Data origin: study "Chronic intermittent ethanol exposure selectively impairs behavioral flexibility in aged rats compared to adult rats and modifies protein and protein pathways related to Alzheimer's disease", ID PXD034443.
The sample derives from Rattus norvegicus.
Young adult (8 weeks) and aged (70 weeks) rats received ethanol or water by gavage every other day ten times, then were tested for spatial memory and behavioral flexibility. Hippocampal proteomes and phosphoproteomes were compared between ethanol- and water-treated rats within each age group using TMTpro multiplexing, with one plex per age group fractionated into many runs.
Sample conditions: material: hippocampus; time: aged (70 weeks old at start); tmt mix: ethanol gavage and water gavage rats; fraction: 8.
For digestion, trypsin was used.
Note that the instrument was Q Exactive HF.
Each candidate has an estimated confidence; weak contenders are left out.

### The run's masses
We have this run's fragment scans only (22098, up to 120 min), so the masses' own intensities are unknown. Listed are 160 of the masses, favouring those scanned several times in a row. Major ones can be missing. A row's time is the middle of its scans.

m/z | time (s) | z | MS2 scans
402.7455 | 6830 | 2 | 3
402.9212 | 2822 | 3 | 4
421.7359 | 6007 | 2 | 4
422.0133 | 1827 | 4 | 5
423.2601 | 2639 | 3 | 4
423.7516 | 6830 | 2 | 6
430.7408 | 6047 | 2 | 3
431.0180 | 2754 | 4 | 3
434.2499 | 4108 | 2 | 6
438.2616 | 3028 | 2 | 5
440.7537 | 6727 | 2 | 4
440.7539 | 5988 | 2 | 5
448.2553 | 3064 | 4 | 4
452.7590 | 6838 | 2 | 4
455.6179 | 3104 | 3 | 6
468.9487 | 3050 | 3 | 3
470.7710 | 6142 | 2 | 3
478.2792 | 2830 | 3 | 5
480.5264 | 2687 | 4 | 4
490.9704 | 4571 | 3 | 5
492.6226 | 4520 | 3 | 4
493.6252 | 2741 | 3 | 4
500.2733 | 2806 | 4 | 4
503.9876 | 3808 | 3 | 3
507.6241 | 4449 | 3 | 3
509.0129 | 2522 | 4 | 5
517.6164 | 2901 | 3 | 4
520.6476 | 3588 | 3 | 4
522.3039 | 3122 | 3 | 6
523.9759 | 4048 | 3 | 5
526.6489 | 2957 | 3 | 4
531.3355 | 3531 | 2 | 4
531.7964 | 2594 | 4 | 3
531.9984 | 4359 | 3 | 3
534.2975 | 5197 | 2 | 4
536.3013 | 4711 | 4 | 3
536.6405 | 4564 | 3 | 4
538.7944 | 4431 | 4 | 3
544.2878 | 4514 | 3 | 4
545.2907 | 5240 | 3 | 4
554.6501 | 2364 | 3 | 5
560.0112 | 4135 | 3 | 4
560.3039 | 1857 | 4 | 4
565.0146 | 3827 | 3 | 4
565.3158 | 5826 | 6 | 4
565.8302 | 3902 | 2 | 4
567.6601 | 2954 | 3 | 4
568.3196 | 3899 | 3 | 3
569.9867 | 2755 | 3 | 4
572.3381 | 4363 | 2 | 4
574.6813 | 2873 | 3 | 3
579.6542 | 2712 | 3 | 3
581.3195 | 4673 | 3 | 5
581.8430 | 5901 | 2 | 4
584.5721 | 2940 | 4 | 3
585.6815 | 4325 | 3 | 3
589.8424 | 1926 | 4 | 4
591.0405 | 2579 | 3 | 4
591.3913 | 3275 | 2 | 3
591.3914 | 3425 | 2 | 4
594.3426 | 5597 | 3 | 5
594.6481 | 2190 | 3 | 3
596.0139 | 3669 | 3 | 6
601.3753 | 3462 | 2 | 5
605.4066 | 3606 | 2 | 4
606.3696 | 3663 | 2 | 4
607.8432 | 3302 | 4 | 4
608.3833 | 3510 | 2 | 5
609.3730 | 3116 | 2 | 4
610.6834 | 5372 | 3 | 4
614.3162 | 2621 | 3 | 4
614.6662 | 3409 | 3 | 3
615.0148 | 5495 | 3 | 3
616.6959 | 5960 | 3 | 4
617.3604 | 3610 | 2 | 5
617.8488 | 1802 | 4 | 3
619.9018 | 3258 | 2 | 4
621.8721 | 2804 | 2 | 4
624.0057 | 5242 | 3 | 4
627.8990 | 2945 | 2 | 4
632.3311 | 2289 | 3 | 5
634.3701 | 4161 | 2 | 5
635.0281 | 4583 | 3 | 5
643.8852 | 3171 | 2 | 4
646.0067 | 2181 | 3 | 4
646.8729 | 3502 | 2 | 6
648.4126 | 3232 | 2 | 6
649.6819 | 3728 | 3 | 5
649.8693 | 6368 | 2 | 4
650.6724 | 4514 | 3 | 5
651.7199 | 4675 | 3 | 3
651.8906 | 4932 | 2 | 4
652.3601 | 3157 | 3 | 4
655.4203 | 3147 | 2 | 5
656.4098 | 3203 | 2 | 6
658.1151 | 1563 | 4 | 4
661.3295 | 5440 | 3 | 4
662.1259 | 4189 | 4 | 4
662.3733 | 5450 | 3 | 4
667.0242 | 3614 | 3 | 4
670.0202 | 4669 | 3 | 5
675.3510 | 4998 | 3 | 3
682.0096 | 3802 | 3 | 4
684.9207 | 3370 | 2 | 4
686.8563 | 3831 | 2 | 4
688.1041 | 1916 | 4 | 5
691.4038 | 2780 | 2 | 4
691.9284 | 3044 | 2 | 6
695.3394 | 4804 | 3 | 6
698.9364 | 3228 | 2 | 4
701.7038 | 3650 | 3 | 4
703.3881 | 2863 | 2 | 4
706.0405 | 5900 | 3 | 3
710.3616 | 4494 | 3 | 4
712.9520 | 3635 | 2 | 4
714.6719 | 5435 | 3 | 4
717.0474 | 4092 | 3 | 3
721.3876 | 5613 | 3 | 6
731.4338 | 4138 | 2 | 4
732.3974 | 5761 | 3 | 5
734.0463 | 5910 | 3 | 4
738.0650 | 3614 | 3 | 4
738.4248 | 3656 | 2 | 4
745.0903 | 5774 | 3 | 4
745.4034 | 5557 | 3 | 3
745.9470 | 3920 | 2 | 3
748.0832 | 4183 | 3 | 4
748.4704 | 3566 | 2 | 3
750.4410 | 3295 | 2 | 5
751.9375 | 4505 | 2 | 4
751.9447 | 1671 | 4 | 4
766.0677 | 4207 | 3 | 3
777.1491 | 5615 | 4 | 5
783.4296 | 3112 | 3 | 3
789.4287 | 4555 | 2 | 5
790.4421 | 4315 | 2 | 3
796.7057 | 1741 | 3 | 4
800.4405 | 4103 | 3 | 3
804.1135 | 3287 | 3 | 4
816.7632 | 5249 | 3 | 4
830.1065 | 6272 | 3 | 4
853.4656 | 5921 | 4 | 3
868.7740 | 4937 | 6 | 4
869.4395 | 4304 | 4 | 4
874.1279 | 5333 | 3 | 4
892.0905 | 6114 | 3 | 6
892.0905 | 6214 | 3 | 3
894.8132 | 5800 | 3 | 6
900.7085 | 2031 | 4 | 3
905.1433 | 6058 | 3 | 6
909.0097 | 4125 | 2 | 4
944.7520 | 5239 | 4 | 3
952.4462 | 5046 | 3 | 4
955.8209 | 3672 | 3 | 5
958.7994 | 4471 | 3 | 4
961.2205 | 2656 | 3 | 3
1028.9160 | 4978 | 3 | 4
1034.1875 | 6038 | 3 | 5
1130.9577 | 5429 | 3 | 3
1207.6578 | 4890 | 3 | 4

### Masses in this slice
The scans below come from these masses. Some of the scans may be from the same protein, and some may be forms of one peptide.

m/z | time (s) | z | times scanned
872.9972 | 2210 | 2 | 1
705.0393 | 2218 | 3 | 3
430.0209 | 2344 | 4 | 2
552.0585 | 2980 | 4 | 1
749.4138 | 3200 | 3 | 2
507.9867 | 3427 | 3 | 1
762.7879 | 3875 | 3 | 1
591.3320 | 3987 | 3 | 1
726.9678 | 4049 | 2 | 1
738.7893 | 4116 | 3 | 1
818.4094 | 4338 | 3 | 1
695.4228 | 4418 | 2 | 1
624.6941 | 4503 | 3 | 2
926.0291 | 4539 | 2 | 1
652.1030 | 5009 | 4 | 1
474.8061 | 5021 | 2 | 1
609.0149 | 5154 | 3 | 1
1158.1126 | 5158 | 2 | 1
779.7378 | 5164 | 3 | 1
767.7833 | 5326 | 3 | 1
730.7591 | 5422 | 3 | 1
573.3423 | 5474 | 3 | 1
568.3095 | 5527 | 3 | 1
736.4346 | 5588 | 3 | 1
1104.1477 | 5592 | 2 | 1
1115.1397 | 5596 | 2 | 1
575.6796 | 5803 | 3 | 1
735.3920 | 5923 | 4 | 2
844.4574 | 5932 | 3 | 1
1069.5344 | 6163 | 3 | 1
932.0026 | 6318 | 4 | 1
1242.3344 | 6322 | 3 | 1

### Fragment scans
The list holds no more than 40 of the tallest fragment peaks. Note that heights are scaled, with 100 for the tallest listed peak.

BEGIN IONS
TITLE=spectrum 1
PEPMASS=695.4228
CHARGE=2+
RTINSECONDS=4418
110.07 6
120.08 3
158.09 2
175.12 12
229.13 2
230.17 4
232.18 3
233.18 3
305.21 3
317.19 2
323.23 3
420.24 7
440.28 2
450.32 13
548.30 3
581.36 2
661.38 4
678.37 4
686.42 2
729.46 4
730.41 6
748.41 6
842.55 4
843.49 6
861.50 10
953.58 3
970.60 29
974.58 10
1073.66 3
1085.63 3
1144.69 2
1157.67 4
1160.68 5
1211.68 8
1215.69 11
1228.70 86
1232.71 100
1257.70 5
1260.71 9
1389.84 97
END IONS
Peptide call: (+304.21)-DQLSLLVAAR
ID confidence: 99%
Not ruled out: none in contention
From: Methylthioribose-1-phosphate isomerase (Mri1, Q5HZE4)
Annotation:
175.12 → y1
317.19 → y3
729.46 → y7
842.55 → y8
970.60 → y9
420.24 → b1
548.30 → b2
661.38 → b3
748.41 → b4
861.50 → b5
974.58 → b6
1073.66 → b7
1144.69 → b8
158.09 → y1-17
229.13 → y2-17
953.58 → y9-17
730.41 → b4-18
843.49 → b5-18
686.42 → prec-18(2+)
1389.84 → prec
305.21 → cleaved tag

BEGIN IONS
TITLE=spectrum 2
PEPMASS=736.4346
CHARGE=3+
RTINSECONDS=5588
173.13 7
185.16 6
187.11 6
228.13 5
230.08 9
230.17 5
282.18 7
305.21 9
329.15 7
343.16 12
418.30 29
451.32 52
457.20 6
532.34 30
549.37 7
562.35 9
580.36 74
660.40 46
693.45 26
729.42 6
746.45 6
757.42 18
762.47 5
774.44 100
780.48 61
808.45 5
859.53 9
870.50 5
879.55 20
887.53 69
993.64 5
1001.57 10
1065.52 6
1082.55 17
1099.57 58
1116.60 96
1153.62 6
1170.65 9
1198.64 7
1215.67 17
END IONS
Peptide call: (+304.21)-LNQNLNDVLVSLEK(+304.21)
ID confidence: 99%
Not ruled out: none in contention
From: Myc box-dependent-interacting protein 1 (Bin1, O08839)
Annotation:
451.32 → y1
580.36 → y2
693.45 → y3
780.48 → y4
879.55 → y5
418.30 → b1
532.34 → b2
660.40 → b3
774.44 → b4
887.53 → b5
1001.57 → b6
1116.60 → b7
1215.67 → b8
562.35 → y2-18
762.47 → y4-18
757.42 → b4-17
870.50 → b5-17
1099.57 → b7-17
1198.64 → b8-17
746.45 → a4
859.53 → a5
187.11 → VS internal
228.13 → NL internal
230.08 → ND internal
329.15 → NDV internal
343.16 → LND internal
457.20 → NLND internal
305.21 → cleaved tag

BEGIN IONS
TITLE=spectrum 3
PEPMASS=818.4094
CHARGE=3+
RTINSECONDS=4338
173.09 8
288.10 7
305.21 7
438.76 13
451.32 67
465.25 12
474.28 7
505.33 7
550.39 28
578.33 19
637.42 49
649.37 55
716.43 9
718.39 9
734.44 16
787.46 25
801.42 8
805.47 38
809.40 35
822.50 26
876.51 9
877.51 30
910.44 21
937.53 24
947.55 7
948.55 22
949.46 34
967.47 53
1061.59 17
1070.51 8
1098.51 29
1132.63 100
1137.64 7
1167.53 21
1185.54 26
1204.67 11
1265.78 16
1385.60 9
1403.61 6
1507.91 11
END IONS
Peptide call: (+304.21)-C(+57.02)LAC(+57.02)TGMSMSLDGQSVK(+304.21)
ID confidence: 99%
Not ruled out: none in contention
From: Disks large-associated protein 3 (Dlgap3, P97838)
Annotation:
451.32 → y1
550.39 → y2
637.42 → y3
822.50 → y5
937.53 → y6
1137.64 → y8
465.25 → b1
578.33 → b2
649.37 → b3
809.40 → b4
910.44 → b5
967.47 → b6
1098.51 → b7
1185.54 → b8
1403.61 → b10
805.47 → y5-17
949.46 → b6-18
1167.53 → b8-18
1385.60 → b10-18
1070.51 → a7
305.21 → cleaved tag

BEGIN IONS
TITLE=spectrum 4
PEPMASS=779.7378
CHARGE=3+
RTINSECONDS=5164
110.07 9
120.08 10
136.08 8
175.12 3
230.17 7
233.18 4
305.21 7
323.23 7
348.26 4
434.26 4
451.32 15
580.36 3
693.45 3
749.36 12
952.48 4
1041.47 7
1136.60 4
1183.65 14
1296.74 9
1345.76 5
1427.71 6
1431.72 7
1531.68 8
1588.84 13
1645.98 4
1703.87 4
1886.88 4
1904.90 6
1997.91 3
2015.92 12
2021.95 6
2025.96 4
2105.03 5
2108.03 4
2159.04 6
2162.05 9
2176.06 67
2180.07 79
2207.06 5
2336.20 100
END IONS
Peptide call: (+304.21)-EAEDYELPEEILEK(+304.21) and a sodium ion in place of a proton (+21.982 Da), position not fixed by the fragments
ID confidence: 90%
Not ruled out: none in contention
From: Disks large-associated protein 3 (Dlgap3, P97838)
Annotation:
451.32 → y1
580.36 → y2
693.45 → y3
1183.65 → y7
1296.74 → y8
1588.84 → y10
1703.87 → y11
952.48 → y13(2+)
434.26 → b1
749.36 → b4
1041.47 → b6
1531.68 → b10
1886.88 → b13
136.08 → Imm-Y
305.21 → cleaved tag

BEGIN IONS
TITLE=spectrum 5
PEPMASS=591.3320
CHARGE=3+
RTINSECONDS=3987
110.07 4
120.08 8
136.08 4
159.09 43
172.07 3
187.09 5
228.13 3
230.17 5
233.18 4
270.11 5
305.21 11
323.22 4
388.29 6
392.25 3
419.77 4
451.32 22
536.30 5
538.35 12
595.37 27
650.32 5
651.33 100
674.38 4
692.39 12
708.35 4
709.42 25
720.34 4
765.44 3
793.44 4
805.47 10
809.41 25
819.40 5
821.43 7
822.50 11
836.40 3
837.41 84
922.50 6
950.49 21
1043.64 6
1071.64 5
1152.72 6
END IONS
Peptide call: (+304.21)-SGSDWILNGSK(+304.21)
ID confidence: 99%
Not ruled out: none in contention
From: Long-chain specific acyl-CoA dehydrogenase, mitochondrial (Acadl, P15650)
Annotation:
451.32 → y1
538.35 → y2
595.37 → y3
709.42 → y4
822.50 → y5
392.25 → b1
536.30 → b3
651.33 → b4
837.41 → b5
950.49 → b6
692.39 → y4-17
805.47 → y5-17
819.40 → b5-18
809.41 → a5
922.50 → a6
172.07 → NG internal
228.13 → LN internal
159.09 → Imm-W
305.21 → cleaved tag

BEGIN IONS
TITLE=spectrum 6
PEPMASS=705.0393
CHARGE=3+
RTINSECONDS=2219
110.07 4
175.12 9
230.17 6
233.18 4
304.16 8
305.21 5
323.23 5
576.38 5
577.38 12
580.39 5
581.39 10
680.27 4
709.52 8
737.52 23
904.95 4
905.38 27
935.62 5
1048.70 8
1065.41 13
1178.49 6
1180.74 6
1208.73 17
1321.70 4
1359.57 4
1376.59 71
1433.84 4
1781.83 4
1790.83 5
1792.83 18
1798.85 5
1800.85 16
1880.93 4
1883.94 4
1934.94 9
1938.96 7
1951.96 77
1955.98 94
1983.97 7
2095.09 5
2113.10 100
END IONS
Peptide call: (+304.21)-K(+304.21)PTLC(+57.02)PQSC(+57.02)EER
ID confidence: 99%
Not ruled out: none in contention
From: von Willebrand factor (Vwf, F1M957)
Annotation:
175.12 → y1
304.16 → y2
680.27 → y5
905.38 → y7
1065.41 → y8
1178.49 → y9
1376.59 → y11
737.52 → b1
935.62 → b3
1048.70 → b4
1208.73 → b5
1433.84 → b7
1359.57 → y11-17
709.52 → a1
1180.74 → a5
2113.10 → prec
305.21 → cleaved tag

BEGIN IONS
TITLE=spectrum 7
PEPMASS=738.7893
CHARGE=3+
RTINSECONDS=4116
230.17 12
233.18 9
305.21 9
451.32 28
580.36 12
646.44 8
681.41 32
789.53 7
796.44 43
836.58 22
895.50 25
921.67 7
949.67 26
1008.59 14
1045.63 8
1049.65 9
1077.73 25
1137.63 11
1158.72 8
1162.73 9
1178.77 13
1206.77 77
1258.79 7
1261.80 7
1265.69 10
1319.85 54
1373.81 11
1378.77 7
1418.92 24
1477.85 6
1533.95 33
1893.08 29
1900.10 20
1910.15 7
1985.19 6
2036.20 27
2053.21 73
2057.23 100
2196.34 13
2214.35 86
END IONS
Peptide call: (+304.21)-K(+304.21)VIQELVDTEK(+304.21)
ID confidence: 99%
Not ruled out: none in contention
From: TIAM Rac1 associated GEF 2 (Tiam2, D3ZMS5)
Annotation:
451.32 → y1
580.36 → y2
681.41 → y3
796.44 → y4
895.50 → y5
1008.59 → y6
1137.63 → y7
1265.69 → y8
1378.77 → y9
1477.85 → y10
836.58 → b2
949.67 → b3
1077.73 → b4
1206.77 → b5
1319.85 → b6
1418.92 → b7
1533.95 → b8
921.67 → a3
1178.77 → a5
2214.35 → prec
305.21 → cleaved tag

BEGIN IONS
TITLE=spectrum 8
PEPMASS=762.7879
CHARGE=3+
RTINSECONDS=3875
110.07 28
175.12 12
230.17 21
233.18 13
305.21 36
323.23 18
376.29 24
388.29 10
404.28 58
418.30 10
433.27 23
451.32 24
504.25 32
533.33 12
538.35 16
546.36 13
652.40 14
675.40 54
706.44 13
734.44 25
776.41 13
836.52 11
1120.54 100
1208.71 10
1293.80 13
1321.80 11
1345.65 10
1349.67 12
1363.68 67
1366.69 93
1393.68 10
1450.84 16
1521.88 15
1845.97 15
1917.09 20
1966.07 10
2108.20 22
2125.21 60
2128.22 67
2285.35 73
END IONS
Peptide call: (+304.21)-LDQDK(+304.21)IEALSNK(+304.21)
ID confidence: 90%
Not ruled out: none in contention
From: TNF receptor-associated factor (Traf2, B5DFH7)
Annotation:
451.32 → y1
652.40 → y3
836.52 → y5
418.30 → b1
533.33 → b2
776.41 → b4
1208.71 → b5
1321.80 → b6
1450.84 → b7
1521.88 → b8
1293.80 → a6
305.21 → cleaved tag

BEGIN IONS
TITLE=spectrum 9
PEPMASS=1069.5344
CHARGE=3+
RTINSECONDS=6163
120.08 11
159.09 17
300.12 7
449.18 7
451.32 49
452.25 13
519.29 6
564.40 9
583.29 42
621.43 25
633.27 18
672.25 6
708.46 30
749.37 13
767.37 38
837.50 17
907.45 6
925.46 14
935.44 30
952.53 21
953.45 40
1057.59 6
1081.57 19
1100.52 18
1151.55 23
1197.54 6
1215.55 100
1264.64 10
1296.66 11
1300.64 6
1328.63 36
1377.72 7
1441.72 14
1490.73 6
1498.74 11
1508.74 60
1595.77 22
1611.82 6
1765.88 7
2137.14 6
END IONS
Peptide call: (+304.21)-M(+15.99)MPSWFDIIGLSPDSQEDESGIK(+304.21)
ID confidence: 80%
Not ruled out: (+304.21)-MM(+15.99)PSWFDIIGLSPDSQEDESGIK(+304.21) 15%
Same sequence; the site is what is uncertain.
From: Acyl-protein thioesterase 1 (Lypla1, P70470)
Annotation for the first candidate:
451.32 → y1
564.40 → y2
621.43 → y3
708.46 → y4
837.50 → y5
952.53 → y6
1081.57 → y7
1296.66 → y9
1508.74 → y11
1595.77 → y12
1765.88 → y14
452.25 → b1
583.29 → b2
767.37 → b4
953.45 → b5
1100.52 → b6
1215.55 → b7
1328.63 → b8
1441.72 → b9
1498.74 → b10
1611.82 → b11
1490.73 → y11-18
519.29 → b2-64
749.37 → b4-18
935.44 → b5-18
1151.55 → b7-64
1197.54 → b7-18
1264.64 → b8-64
1377.72 → b9-64
925.46 → a5
1300.64 → a8
300.12 → SPD internal
449.18 → WFD internal
633.27 → PSWFD internal
672.25 → PDSQED internal
120.08 → Imm-F
159.09 → Imm-W

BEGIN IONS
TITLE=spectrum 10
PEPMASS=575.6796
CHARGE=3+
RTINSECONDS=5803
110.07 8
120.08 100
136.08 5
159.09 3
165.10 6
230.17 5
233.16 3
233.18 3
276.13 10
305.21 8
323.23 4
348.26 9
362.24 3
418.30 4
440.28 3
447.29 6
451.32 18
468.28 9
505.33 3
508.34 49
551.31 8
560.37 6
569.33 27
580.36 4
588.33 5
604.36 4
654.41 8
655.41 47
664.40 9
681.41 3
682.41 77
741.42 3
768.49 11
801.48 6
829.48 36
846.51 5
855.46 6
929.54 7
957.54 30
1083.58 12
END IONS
Peptide call: (+304.21)-YTLFQIFGK(+304.21)
ID confidence: 99%
Not ruled out: none in contention
From: von Willebrand factor (Vwf, F1M957)
Annotation:
451.32 → y1
508.34 → y2
655.41 → y3
768.49 → y4
468.28 → b1
569.33 → b2
682.41 → b3
829.48 → b4
957.54 → b5
551.31 → b2-18
664.40 → b3-18
440.28 → a1
654.41 → a3
801.48 → a4
929.54 → a5
276.13 → FQ internal
120.08 → Imm-F
136.08 → Imm-Y
305.21 → cleaved tag

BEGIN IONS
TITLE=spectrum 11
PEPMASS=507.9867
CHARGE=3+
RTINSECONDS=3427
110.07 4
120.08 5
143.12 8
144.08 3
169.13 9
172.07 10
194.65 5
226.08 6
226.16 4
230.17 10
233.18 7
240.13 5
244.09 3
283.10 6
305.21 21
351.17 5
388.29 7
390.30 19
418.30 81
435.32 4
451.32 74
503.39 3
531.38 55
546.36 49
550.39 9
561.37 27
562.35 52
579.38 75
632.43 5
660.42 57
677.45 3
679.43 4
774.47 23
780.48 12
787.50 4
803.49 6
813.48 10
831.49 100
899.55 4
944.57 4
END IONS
Peptide call: (+304.21)-LQPVTEVK(+304.21)
ID confidence: 99%
Not ruled out: none in contention
From: Ral GTPase-activating protein subunit alpha-1 (Ralgapa1, O55007)
Annotation:
451.32 → y1
226.16 → y1(2+)
550.39 → y2
679.43 → y3
780.48 → y4
418.30 → b1
546.36 → b2
390.30 → a1
305.21 → cleaved tag

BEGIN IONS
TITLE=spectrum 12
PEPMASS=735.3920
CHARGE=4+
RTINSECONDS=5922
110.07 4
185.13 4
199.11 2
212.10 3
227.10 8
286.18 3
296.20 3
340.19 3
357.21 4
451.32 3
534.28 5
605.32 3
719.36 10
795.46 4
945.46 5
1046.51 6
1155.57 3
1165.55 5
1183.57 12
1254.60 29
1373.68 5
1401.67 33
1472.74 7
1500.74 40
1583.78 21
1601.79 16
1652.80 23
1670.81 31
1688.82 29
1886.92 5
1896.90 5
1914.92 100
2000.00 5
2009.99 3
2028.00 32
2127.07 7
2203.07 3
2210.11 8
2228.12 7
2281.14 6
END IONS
Peptide call: no peptide assigned

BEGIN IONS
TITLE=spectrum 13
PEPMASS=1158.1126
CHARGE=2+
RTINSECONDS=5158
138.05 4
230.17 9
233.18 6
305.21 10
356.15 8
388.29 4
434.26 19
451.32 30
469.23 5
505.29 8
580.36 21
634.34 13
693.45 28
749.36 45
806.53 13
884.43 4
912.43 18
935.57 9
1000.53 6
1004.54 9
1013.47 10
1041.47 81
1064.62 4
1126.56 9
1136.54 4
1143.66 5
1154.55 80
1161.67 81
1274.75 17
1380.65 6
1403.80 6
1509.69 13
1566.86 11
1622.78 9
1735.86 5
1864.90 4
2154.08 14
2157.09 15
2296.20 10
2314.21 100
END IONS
Compared with scan 4, the neutral mass is about 21.98 Da lighter. The peaks in common include scan 4's b1, b4, b6, y1, y2 and y3. Shifted by that mass: that scan's b10 to 1509.69, b13 to 1864.90, y7 to 1161.67, y8 to 1274.75, y10 to 1566.86.
Peptide call: (+304.21)-EAEDYELPEEILEK(+304.21)
ID confidence: 99%
Not ruled out: none in contention
From: Disks large-associated protein 3 (Dlgap3, P97838)
Annotation:
451.32 → y1
580.36 → y2
693.45 → y3
806.53 → y4
935.57 → y5
1064.62 → y6
1161.67 → y7
1274.75 → y8
1403.80 → y9
1566.86 → y10
434.26 → b1
505.29 → b2
634.34 → b3
749.36 → b4
912.43 → b5
1041.47 → b6
1154.55 → b7
1380.65 → b9
1509.69 → b10
1622.78 → b11
1735.86 → b12
1864.90 → b13
1143.66 → y7-18
1136.54 → b7-18
884.43 → a5
1013.47 → a6
1126.56 → a7
356.15 → PEE internal
469.23 → ELPE internal
305.21 → cleaved tag

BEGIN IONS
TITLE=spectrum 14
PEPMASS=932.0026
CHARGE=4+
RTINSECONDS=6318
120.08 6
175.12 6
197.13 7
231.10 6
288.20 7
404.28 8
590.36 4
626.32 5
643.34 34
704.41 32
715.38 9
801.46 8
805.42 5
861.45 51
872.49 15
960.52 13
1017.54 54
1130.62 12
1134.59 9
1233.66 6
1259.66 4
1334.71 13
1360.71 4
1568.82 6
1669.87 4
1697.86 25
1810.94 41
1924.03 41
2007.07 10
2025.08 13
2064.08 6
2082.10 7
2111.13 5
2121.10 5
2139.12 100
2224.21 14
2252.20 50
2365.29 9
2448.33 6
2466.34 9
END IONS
Peptide call: (+304.21)-VWNPAFDVTPHELITGGIITELGVFAPEELR
ID confidence: 99%
Not ruled out: none in contention
From: Methylthioribose-1-phosphate isomerase (Mri1, Q5HZE4)
Annotation:
175.12 → y1
288.20 → y2
643.34 → y5
861.45 → y7
960.52 → y8
1017.54 → y9
1130.62 → y10
1259.66 → y11
1360.71 → y12
404.28 → b1
590.36 → b2
704.41 → b3
801.46 → b4
872.49 → b5
1134.59 → b7
1233.66 → b8
1334.71 → b9
1568.82 → b11
1697.86 → b12
1810.94 → b13
1924.03 → b14
2025.08 → b15
2082.10 → b16
2139.12 → b17
2252.20 → b18
2365.29 → b19
2466.34 → b20
626.32 → y5-17
2007.07 → b15-18
2064.08 → b16-18
2121.10 → b17-18
2448.33 → b20-18
1669.87 → a12
2111.13 → a17
2224.21 → a18
231.10 → TE internal
120.08 → Imm-F

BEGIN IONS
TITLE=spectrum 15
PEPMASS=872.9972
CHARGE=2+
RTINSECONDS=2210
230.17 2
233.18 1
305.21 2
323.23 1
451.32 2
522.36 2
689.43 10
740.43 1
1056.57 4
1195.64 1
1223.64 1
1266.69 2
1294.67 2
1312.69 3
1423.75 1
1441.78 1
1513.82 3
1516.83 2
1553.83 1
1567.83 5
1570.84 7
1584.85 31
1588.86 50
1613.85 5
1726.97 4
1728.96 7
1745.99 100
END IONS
Peptide call: (+304.21)-RLDSASASMAK(+304.21)
ID confidence: 90%
Not ruled out: none in contention
From: Long-chain specific acyl-CoA dehydrogenase, mitochondrial (Acadl, P15650)
Annotation:
451.32 → y1
522.36 → y2
740.43 → y4
1056.57 → y8
689.43 → b3
1223.64 → b9
1294.67 → b10
1195.64 → a9
1266.69 → a10
305.21 → cleaved tag

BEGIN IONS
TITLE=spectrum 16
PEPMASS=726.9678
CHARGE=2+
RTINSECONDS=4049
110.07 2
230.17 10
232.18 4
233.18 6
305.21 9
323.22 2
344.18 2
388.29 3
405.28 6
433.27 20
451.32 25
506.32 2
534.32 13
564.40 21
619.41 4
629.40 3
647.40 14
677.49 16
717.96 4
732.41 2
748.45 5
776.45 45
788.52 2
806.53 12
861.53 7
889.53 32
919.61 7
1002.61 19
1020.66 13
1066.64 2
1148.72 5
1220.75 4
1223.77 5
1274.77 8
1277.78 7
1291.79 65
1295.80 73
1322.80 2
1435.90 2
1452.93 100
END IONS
Peptide call: (+304.21)-QTLEILK(+304.21)
ID confidence: 80%
Not ruled out: (+304.21)-QTIELLK(+304.21) 15%
The sequence fits with Ile and with Leu.
From: Prefoldin subunit 3 (Vbp1, A6KU95)
Annotation for the first candidate:
451.32 → y1
564.40 → y2
677.49 → y3
806.53 → y4
919.61 → y5
1020.66 → y6
433.27 → b1
534.32 → b2
647.40 → b3
776.45 → b4
889.53 → b5
1002.61 → b6
788.52 → y4-18
629.40 → b3-18
405.28 → a1
506.32 → a2
619.41 → a3
748.45 → a4
861.53 → a5
717.96 → prec-18(2+)
1452.93 → prec
344.18 → TLE internal
305.21 → cleaved tag

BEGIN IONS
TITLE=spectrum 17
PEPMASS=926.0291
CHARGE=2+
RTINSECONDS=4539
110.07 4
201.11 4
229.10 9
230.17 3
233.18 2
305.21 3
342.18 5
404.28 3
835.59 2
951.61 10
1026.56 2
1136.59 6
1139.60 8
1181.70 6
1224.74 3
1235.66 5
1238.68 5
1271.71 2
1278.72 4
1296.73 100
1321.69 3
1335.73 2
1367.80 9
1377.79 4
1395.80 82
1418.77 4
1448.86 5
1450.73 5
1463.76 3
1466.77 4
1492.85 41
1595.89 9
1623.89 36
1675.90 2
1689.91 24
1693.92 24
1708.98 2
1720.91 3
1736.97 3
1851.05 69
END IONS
Peptide call: (+304.21)-QFGIVTIGEEK(+304.21) and a sodium ion in place of a proton (+21.982 Da), position not fixed by the fragments
ID confidence: 25%
Not ruled out: none in contention
From: Neuronal membrane glycoprotein M6-a (Gpm6a, Q812E9), if the peptide is right
Annotation:
1418.77 → y10
1271.71 → b9
1851.05 → prec
305.21 → cleaved tag

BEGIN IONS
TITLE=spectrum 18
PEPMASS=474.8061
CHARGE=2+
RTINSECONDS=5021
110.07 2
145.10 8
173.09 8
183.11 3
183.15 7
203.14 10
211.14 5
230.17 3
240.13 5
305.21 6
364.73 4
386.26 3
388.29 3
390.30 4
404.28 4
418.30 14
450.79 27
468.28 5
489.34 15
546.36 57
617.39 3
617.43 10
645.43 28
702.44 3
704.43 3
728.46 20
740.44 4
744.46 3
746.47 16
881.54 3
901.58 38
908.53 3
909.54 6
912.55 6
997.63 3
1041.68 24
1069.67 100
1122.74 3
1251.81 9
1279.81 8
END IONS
Peptide call: (+304.21)-LAGVTAL
ID confidence: 95%
Not ruled out: none in contention
From: Acyl-protein thioesterase 1 (Lypla1, P70470)
Annotation:
203.14 → y2
418.30 → b1
489.34 → b2
546.36 → b3
645.43 → b4
746.47 → b5
728.46 → b5-18
390.30 → a1
617.43 → a4
305.21 → cleaved tag

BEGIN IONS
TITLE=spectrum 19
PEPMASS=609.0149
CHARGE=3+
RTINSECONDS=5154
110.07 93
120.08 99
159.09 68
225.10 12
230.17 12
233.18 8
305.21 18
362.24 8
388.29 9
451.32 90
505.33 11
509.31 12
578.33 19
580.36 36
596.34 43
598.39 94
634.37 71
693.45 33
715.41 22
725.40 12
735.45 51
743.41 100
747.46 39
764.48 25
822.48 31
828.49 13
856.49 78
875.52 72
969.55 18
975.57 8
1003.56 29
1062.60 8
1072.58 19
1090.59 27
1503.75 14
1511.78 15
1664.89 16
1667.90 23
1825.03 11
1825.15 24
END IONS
Peptide call: (+304.21)-GFSFLFSHFK(+304.21)
ID confidence: 99%
Not ruled out: none in contention
From: Ral GTPase-activating protein subunit alpha-1 (Ralgapa1, O55007)
Annotation:
451.32 → y1
598.39 → y2
735.45 → y3
822.48 → y4
969.55 → y5
362.24 → b1
509.31 → b2
596.34 → b3
743.41 → b4
856.49 → b5
1003.56 → b6
1090.59 → b7
578.33 → b3-18
725.40 → b4-18
1072.58 → b7-18
715.41 → a4
828.49 → a5
975.57 → a6
1062.60 → a7
1825.03 → prec
225.10 → SH internal
110.07 → Imm-H
120.08 → Imm-F
305.21 → cleaved tag

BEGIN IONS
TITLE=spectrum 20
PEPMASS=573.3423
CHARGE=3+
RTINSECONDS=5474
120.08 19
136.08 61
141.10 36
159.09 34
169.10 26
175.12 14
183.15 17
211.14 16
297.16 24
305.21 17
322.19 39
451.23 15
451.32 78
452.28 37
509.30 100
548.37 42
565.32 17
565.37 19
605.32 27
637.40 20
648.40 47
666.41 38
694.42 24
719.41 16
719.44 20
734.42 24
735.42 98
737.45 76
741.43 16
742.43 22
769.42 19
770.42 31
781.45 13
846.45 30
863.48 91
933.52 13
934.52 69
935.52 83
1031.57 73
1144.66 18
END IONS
Peptide call: (+304.21)-FLTALSSGWK(+304.21)
ID confidence: 99%
Not ruled out: none in contention
From: Pleckstrin homology domain-containing family M member 2 (Plekhm2, D4A932)
Annotation:
451.32 → y1
637.40 → y2
694.42 → y3
781.45 → y4
452.28 → b1
565.37 → b2
666.41 → b3
737.45 → b4
648.40 → b3-18
719.44 → b4-18
120.08 → Imm-F
159.09 → Imm-W
305.21 → cleaved tag

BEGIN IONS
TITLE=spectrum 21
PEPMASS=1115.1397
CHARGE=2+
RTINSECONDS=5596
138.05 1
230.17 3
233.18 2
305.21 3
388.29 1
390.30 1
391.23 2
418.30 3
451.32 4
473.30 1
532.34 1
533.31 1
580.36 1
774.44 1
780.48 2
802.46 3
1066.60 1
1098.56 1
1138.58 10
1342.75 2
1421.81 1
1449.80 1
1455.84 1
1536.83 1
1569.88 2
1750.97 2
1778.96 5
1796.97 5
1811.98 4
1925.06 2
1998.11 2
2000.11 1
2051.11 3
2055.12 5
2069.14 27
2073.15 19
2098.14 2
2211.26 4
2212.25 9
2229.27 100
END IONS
Compared with scan 2, the neutral mass is about 21.98 Da heavier. The peaks in common include scan 2's b1, b2, b4, y1, y2 and y4. Moved by the same mass: scan 2's b7 to 1138.58.
Peptide call: (+304.21)-LNQNLNDVLVSLEK(+304.21) + a sodium ion in place of a proton (+21.982 Da) (site open)
ID confidence: 90%
Not ruled out: none in contention
From: Myc box-dependent-interacting protein 1 (Bin1, O08839)
Annotation:
451.32 → y1
580.36 → y2
780.48 → y4
1342.75 → y9
1455.84 → y10
1569.88 → y11
1811.98 → y13
418.30 → b1
532.34 → b2
774.44 → b4
1138.58 → b7
1449.80 → b10
1536.83 → b11
1778.96 → b13
390.30 → a1
1421.81 → a10
1750.97 → a13
2229.27 → prec
305.21 → cleaved tag

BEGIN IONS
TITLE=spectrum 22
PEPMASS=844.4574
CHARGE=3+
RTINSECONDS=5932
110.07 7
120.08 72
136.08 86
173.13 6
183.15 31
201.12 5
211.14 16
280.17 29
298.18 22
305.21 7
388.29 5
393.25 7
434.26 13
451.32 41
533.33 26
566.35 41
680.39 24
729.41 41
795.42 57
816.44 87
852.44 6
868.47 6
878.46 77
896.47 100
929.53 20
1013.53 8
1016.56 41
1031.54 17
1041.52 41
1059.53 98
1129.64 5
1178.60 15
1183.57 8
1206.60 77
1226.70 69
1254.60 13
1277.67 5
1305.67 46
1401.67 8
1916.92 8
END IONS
Peptide call: (+304.21)-EVFDTYFVPISISYDK(+304.21)
ID confidence: 99%
Not ruled out: none in contention
From: Dihydroxyacetone phosphate acyltransferase (Gnpat, Q9ES71)
Annotation:
451.32 → y1
566.35 → y2
729.41 → y3
816.44 → y4
929.53 → y5
1016.56 → y6
1129.64 → y7
1226.70 → y8
434.26 → b1
533.33 → b2
680.39 → b3
795.42 → b4
896.47 → b5
1059.53 → b6
1206.60 → b7
1305.67 → b8
878.46 → b5-18
1041.52 → b6-18
868.47 → a5
1031.54 → a6
1178.60 → a7
1277.67 → a8
173.13 → IS-28 internal
183.15 → PI-28 internal
201.12 → IS internal
211.14 → PI internal
280.17 → PIS-18 internal
298.18 → PIS internal
120.08 → Imm-F
136.08 → Imm-Y
305.21 → cleaved tag

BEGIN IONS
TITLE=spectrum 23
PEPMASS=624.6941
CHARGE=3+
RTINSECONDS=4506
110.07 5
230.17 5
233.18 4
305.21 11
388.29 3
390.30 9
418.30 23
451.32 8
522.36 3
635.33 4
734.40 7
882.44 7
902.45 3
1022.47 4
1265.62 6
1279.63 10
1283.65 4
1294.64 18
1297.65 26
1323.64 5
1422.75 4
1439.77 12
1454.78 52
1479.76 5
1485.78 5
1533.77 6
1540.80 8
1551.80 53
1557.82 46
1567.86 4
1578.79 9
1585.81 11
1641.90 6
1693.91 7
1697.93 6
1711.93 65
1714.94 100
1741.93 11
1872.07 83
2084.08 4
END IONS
Peptide call: none found

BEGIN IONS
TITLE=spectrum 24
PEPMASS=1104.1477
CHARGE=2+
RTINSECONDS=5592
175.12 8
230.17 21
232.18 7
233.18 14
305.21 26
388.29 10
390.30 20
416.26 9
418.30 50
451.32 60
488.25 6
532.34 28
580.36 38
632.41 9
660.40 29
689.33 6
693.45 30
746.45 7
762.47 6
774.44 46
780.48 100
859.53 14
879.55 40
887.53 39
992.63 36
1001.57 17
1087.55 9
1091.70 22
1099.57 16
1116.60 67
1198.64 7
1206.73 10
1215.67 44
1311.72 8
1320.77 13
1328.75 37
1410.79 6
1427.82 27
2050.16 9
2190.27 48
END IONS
The same neutral mass as scan 2, in a different charge state and at about the same time. Recurring here: scan 2's b6, b7, b8, y1, y2, y3, y4 and y5.
Peptide call: (+304.21)-LNQNLNDVLVSLEK(+304.21)
ID confidence: 99%
Not ruled out: none in contention
From: Myc box-dependent-interacting protein 1 (Bin1, O08839)
Annotation:
451.32 → y1
580.36 → y2
693.45 → y3
780.48 → y4
879.55 → y5
992.63 → y6
1091.70 → y7
1206.73 → y8
1320.77 → y9
418.30 → b1
532.34 → b2
660.40 → b3
774.44 → b4
887.53 → b5
1001.57 → b6
1116.60 → b7
1215.67 → b8
1328.75 → b9
1427.82 → b10
762.47 → y4-18
1099.57 → b7-17
1198.64 → b8-17
1311.72 → b9-17
1410.79 → b10-17
390.30 → a1
632.41 → a3
746.45 → a4
859.53 → a5
305.21 → cleaved tag

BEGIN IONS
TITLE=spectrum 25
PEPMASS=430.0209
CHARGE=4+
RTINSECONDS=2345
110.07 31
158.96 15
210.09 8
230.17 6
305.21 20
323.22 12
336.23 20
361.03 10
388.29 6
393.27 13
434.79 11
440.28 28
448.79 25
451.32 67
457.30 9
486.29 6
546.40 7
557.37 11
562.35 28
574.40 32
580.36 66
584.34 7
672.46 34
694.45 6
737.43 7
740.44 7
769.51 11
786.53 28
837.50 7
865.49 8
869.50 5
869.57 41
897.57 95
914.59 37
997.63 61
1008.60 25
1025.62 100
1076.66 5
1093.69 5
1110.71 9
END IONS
Peptide call: (+304.21)-RLPPQQIEK(+304.21)
ID confidence: 99%
Not ruled out: none in contention
From: F-actin-capping protein subunit beta (Capzb, Q5XI32)
Annotation:
451.32 → y1
580.36 → y2
574.40 → b2
336.23 → b3(2+)
448.79 → b5(2+)
562.35 → y2-18
557.37 → b2-17
546.40 → a2
305.21 → cleaved tag

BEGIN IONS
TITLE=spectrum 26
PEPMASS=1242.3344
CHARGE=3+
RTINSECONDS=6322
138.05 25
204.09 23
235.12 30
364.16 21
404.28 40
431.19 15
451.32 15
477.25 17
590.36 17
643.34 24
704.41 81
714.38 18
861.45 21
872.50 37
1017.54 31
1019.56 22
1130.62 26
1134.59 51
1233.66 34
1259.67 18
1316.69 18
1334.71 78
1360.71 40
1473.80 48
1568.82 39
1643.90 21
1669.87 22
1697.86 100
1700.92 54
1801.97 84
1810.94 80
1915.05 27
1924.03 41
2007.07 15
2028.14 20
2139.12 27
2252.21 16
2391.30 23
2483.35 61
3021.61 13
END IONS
Same neutral mass as scan 14, at another charge and at about the same time. Shared peaks include that scan's b17, b18, y5, y7, y9, y10, y11 and y12.
Peptide call: (+304.21)-VWNPAFDVTPHELITGGIITELGVFAPEELR
ID confidence: 99%
Not ruled out: none in contention
From: Methylthioribose-1-phosphate isomerase (Mri1, Q5HZE4)
Annotation:
643.34 → y5
714.38 → y6
861.45 → y7
1017.54 → y9
1130.62 → y10
1259.67 → y11
1360.71 → y12
1473.80 → y13
1643.90 → y15
1700.92 → y16
1801.97 → y17
1915.05 → y18
2028.14 → y19
2391.30 → y22
3021.61 → y28
404.28 → b1
590.36 → b2
704.41 → b3
872.50 → b5
1019.56 → b6
1134.59 → b7
1233.66 → b8
1334.71 → b9
1568.82 → b11
1697.86 → b12
1810.94 → b13
1924.03 → b14
2139.12 → b17
2252.21 → b18
1316.69 → b9-18
2007.07 → b15-18
1669.87 → a12
235.12 → PH internal
364.16 → PHE internal
431.19 → PAFD internal
477.25 → PHEL internal

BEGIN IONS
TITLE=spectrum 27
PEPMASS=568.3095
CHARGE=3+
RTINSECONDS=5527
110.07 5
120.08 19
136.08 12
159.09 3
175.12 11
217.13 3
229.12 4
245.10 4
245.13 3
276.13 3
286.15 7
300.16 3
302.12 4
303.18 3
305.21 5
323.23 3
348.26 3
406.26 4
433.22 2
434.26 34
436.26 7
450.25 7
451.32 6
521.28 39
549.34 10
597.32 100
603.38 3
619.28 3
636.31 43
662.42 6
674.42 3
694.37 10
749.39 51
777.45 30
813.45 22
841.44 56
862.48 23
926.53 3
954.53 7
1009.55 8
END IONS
Peptide call: (+304.21)-EYPFILDAFQR
ID confidence: 99%
Not ruled out: none in contention
From: Exosome RNA helicase MTR4 (Mtrex, A0A8I5ZXU0)
Annotation:
175.12 → y1
303.18 → y2
450.25 → y3
521.28 → y4
636.31 → y5
749.39 → y6
862.48 → y7
1009.55 → y8
434.26 → b1
597.32 → b2
694.37 → b3
841.44 → b4
954.53 → b5
286.15 → y2-17
433.22 → y3-17
619.28 → y5-17
406.26 → a1
813.45 → a4
926.53 → a5
217.13 → PF-28 internal
229.12 → LD internal
245.13 → PF internal
276.13 → FQ internal
300.16 → LDA internal
120.08 → Imm-F
136.08 → Imm-Y
305.21 → cleaved tag

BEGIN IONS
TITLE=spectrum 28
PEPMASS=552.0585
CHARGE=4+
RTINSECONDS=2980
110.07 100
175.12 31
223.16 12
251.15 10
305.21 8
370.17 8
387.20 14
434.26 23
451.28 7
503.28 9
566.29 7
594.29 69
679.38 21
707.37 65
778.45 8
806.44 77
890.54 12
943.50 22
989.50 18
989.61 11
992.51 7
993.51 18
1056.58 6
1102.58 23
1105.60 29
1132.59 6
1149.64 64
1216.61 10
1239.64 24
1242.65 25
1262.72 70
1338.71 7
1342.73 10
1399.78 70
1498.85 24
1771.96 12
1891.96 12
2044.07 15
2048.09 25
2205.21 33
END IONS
Peptide call: (+304.21)-EC(+57.02)IVHLC(+57.02)VAK(+304.21)PDR
ID confidence: 99%
Not ruled out: none in contention
From: cAMP-dependent protein kinase type I-beta regulatory subunit (Prkar1b, P81377)
Annotation:
175.12 → y1
387.20 → y3
890.54 → y5
989.61 → y6
1149.64 → y7
1262.72 → y8
1399.78 → y9
1498.85 → y10
1771.96 → y12
434.26 → b1
594.29 → b2
707.37 → b3
806.44 → b4
943.50 → b5
1056.58 → b6
1216.61 → b7
370.17 → y3-17
566.29 → a2
679.38 → a3
778.45 → a4
2205.21 → prec
223.16 → HL-28 internal
251.15 → HL internal
110.07 → Imm-H
305.21 → cleaved tag

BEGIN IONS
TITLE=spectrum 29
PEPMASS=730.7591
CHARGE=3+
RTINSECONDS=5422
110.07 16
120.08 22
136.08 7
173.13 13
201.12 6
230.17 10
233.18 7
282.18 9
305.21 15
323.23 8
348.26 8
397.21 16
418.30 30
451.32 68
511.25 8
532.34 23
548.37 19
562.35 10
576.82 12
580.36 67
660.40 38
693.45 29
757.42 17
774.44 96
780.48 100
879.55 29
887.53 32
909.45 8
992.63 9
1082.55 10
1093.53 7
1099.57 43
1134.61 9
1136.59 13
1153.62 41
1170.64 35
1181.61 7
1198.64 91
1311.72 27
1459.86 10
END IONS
Against scan 24, the neutral mass is about 17.03 Da lighter. Recurring here: scan 24's b4, b5, y1, y2, y3, y4, y5 and y6. Moved by the same mass: that scan's b7 to 1099.57, b8 to 1198.64, b9 to 1311.72.
Peptide call: (+304.21)-LNQNLN(-17.03)DVLVSLEK(+304.21)
ID confidence: 75%
Not ruled out: none in contention
From: Myc box-dependent-interacting protein 1 (Bin1, O08839), if the peptide is right
Annotation:
451.32 → y1
580.36 → y2
693.45 → y3
780.48 → y4
879.55 → y5
992.63 → y6
418.30 → b1
532.34 → b2
660.40 → b3
774.44 → b4
887.53 → b5
1099.57 → b7
1198.64 → b8
1311.72 → b9
562.35 → y2-18
757.42 → b4-17
1082.55 → b7-17
1181.61 → b8-17
1170.64 → a8
173.13 → SL-28 internal
201.12 → SL internal
305.21 → cleaved tag

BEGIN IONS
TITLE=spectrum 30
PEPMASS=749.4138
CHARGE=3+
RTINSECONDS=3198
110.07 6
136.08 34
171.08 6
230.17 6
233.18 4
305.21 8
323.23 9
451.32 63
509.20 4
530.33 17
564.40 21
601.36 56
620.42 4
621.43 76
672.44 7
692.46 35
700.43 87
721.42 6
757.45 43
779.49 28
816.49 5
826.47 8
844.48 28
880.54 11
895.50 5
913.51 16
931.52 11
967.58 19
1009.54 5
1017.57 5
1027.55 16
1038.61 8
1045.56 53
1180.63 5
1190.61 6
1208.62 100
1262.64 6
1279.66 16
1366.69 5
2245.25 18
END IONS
Peptide call: (+304.21)-PQAVGSSNYASTSAGLK(+304.21)
ID confidence: 99%
Not ruled out: none in contention
From: Abraxas 2, BRISC complex subunit (Abraxas2, D4A415)
Annotation:
451.32 → y1
564.40 → y2
621.43 → y3
692.46 → y4
779.49 → y5
880.54 → y6
967.58 → y7
1038.61 → y8
530.33 → b2
601.36 → b3
700.43 → b4
757.45 → b5
844.48 → b6
931.52 → b7
1045.56 → b8
1208.62 → b9
1279.66 → b10
1366.69 → b11
826.47 → b6-18
913.51 → b7-18
1027.55 → b8-18
1190.61 → b9-18
1262.64 → b10-17
672.44 → a4
816.49 → a6
1017.57 → a8
1180.63 → a9
136.08 → Imm-Y
305.21 → cleaved tag

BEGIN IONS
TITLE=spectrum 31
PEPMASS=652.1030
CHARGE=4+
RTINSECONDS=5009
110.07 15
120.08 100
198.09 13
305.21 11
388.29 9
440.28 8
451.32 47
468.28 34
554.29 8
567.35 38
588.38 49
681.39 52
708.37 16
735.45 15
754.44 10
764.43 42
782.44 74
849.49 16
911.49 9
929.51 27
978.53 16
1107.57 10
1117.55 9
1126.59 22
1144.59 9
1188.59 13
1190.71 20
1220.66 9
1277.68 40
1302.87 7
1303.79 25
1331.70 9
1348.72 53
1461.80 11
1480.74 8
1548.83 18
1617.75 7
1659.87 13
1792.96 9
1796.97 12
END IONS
Peptide call: (+304.21)-YVNTFQSIAGLEENFHK(+304.21)
ID confidence: 99%
Not ruled out: none in contention
From: Myc box-dependent-interacting protein 1 (Bin1, O08839)
Annotation:
451.32 → y1
588.38 → y2
735.45 → y3
849.49 → y4
978.53 → y5
1107.57 → y6
554.29 → y6(2+)
1220.66 → y7
1277.68 → y8
1348.72 → y9
1461.80 → y10
1548.83 → y11
468.28 → b1
567.35 → b2
681.39 → b3
782.44 → b4
929.51 → b5
1144.59 → b7
1331.70 → y9-17
1659.87 → y12-17
764.43 → b4-18
911.49 → b5-18
1126.59 → b7-18
440.28 → a1
754.44 → a4
110.07 → Imm-H
120.08 → Imm-F
305.21 → cleaved tag

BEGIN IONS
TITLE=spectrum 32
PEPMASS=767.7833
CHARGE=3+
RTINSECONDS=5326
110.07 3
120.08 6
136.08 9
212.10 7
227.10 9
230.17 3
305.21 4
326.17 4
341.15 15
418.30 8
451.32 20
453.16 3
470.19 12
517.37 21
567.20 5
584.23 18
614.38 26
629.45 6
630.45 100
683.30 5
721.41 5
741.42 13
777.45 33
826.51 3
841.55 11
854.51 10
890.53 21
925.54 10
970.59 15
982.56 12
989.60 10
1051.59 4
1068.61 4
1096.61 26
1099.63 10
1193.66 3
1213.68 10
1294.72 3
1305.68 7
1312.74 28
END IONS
Peptide call: (+304.21)-IVIPNEENVVIYYK(+304.21)
ID confidence: 99%
Not ruled out: none in contention
From: Exosome RNA helicase MTR4 (Mtrex, A0A8I5ZXU0)
Annotation:
451.32 → y1
614.38 → y2
777.45 → y3
890.53 → y4
989.60 → y5
418.30 → b1
517.37 → b2
630.45 → b3
841.55 → b5
970.59 → b6
1099.63 → b7
1213.68 → b8
1312.74 → b9
212.10 → PN internal
341.15 → PNE internal
470.19 → PNEE internal
584.23 → PNEEN internal
683.30 → PNEENV internal
136.08 → Imm-Y
305.21 → cleaved tag

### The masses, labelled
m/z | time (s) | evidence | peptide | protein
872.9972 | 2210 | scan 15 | (+304.21)-RLDSASASMAK(+304.21) | Acadl
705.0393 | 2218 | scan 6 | (+304.21)-K(+304.21)PTLC(+57.02)PQSC(+57.02)EER | Vwf
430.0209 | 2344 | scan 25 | (+304.21)-RLPPQQIEK(+304.21) | Capzb
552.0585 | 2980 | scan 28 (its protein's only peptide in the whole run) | (+304.21)-EC(+57.02)IVHLC(+57.02)VAK(+304.21)PDR | Prkar1b (rests on one peptide)
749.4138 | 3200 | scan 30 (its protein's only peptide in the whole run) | (+304.21)-PQAVGSSNYASTSAGLK(+304.21) | Abraxas2 (rests on one peptide)
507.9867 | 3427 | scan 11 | (+304.21)-LQPVTEVK(+304.21) | Ralgapa1
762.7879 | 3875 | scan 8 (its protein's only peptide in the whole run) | (+304.21)-LDQDK(+304.21)IEALSNK(+304.21) | Traf2 (rests on one peptide)
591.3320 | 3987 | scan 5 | (+304.21)-SGSDWILNGSK(+304.21) | Acadl
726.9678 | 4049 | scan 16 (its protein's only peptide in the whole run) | (+304.21)-QTLEILK(+304.21) (I or L uncertain) | Vbp1 (rests on one peptide)
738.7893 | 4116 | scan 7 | (+304.21)-K(+304.21)VIQELVDTEK(+304.21) | Tiam2
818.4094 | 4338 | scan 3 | (+304.21)-C(+57.02)LAC(+57.02)TGMSMSLDGQSVK(+304.21) | Dlgap3
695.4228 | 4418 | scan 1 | (+304.21)-DQLSLLVAAR | Mri1
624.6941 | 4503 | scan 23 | unassigned | -
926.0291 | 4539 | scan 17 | (+304.21)-QFGIVTIGEEK(+304.21) + a sodium ion in place of a proton (+21.982 Da) (site open) (only a guess) | Gpm6a, if the peptide is right
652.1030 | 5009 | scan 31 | (+304.21)-YVNTFQSIAGLEENFHK(+304.21) | Bin1
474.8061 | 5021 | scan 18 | (+304.21)-LAGVTAL | Lypla1
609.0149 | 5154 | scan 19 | (+304.21)-GFSFLFSHFK(+304.21) | Ralgapa1
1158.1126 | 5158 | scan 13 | (+304.21)-EAEDYELPEEILEK(+304.21) | Dlgap3
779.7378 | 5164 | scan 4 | (+304.21)-EAEDYELPEEILEK(+304.21) with a sodium ion in place of a proton (+21.982 Da) (unlocalised) | Dlgap3
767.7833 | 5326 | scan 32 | (+304.21)-IVIPNEENVVIYYK(+304.21) | Mtrex
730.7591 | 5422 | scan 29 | (+304.21)-LNQNLN(-17.03)DVLVSLEK(+304.21) (uncertain) | Bin1, if the peptide is right
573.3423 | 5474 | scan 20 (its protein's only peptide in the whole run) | (+304.21)-FLTALSSGWK(+304.21) | Plekhm2 (rests on one peptide)
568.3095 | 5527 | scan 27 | (+304.21)-EYPFILDAFQR | Mtrex
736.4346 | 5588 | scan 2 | (+304.21)-LNQNLNDVLVSLEK(+304.21) | Bin1
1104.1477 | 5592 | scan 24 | (+304.21)-LNQNLNDVLVSLEK(+304.21) | Bin1
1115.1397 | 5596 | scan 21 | (+304.21)-LNQNLNDVLVSLEK(+304.21) with a sodium ion in place of a proton (+21.982 Da); the site is not settled | Bin1
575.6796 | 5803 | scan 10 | (+304.21)-YTLFQIFGK(+304.21) | Vwf
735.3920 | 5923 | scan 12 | unassigned | -
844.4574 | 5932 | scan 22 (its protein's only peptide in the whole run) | (+304.21)-EVFDTYFVPISISYDK(+304.21) | Gnpat (rests on one peptide)
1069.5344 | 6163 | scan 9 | (+304.21)-M(+15.99)MPSWFDIIGLSPDSQEDESGIK(+304.21) (site uncertain) | Lypla1
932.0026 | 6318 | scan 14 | (+304.21)-VWNPAFDVTPHELITGGIITELGVFAPEELR | Mri1
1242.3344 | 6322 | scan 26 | (+304.21)-VWNPAFDVTPHELITGGIITELGVFAPEELR | Mri1

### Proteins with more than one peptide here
- Scans 1, 14 and 26: 2 peptides of Methylthioribose-1-phosphate isomerase (Mri1, Q5HZE4). These scans cover residues 81-90 and 320-350 of its 369 residues.
- Scans 2, 21, 24 and 31: 2 peptides of Myc box-dependent-interacting protein 1 (Bin1, O08839). These scans cover residues 238-254 and 259-272 of its 588 residues. Scan 29 may belong here too.
- Scans 3, 4 and 13: 2 peptides of Disks large-associated protein 3 (Dlgap3, P97838). These scans cover residues 310-326 and 817-830 of its 977 residues.
- Scans 5 and 15: 2 peptides of Long-chain specific acyl-CoA dehydrogenase, mitochondrial (Acadl, P15650). These scans cover residues 191-201 and 359-369 of its 430 residues.
- Scans 6 and 10: 2 peptides of von Willebrand factor (Vwf, F1M957). These scans cover residues 1122-1133 and 1363-1371 of its 2812 residues.
- Scans 9 and 18: 2 peptides of Acyl-protein thioesterase 1 (Lypla1, P70470). These scans cover residues 68-90 and 136-142 of its 230 residues.
- Scans 11 and 19: 2 peptides of Ral GTPase-activating protein subunit alpha-1 (Ralgapa1, O55007). These scans cover residues 236-245 and 1486-1493 of its 2035 residues.
- Scans 27 and 32: 2 peptides of Exosome RNA helicase MTR4 (Mtrex, A0A8I5ZXU0). These scans cover residues 135-145 and 615-628 of its 1109 residues.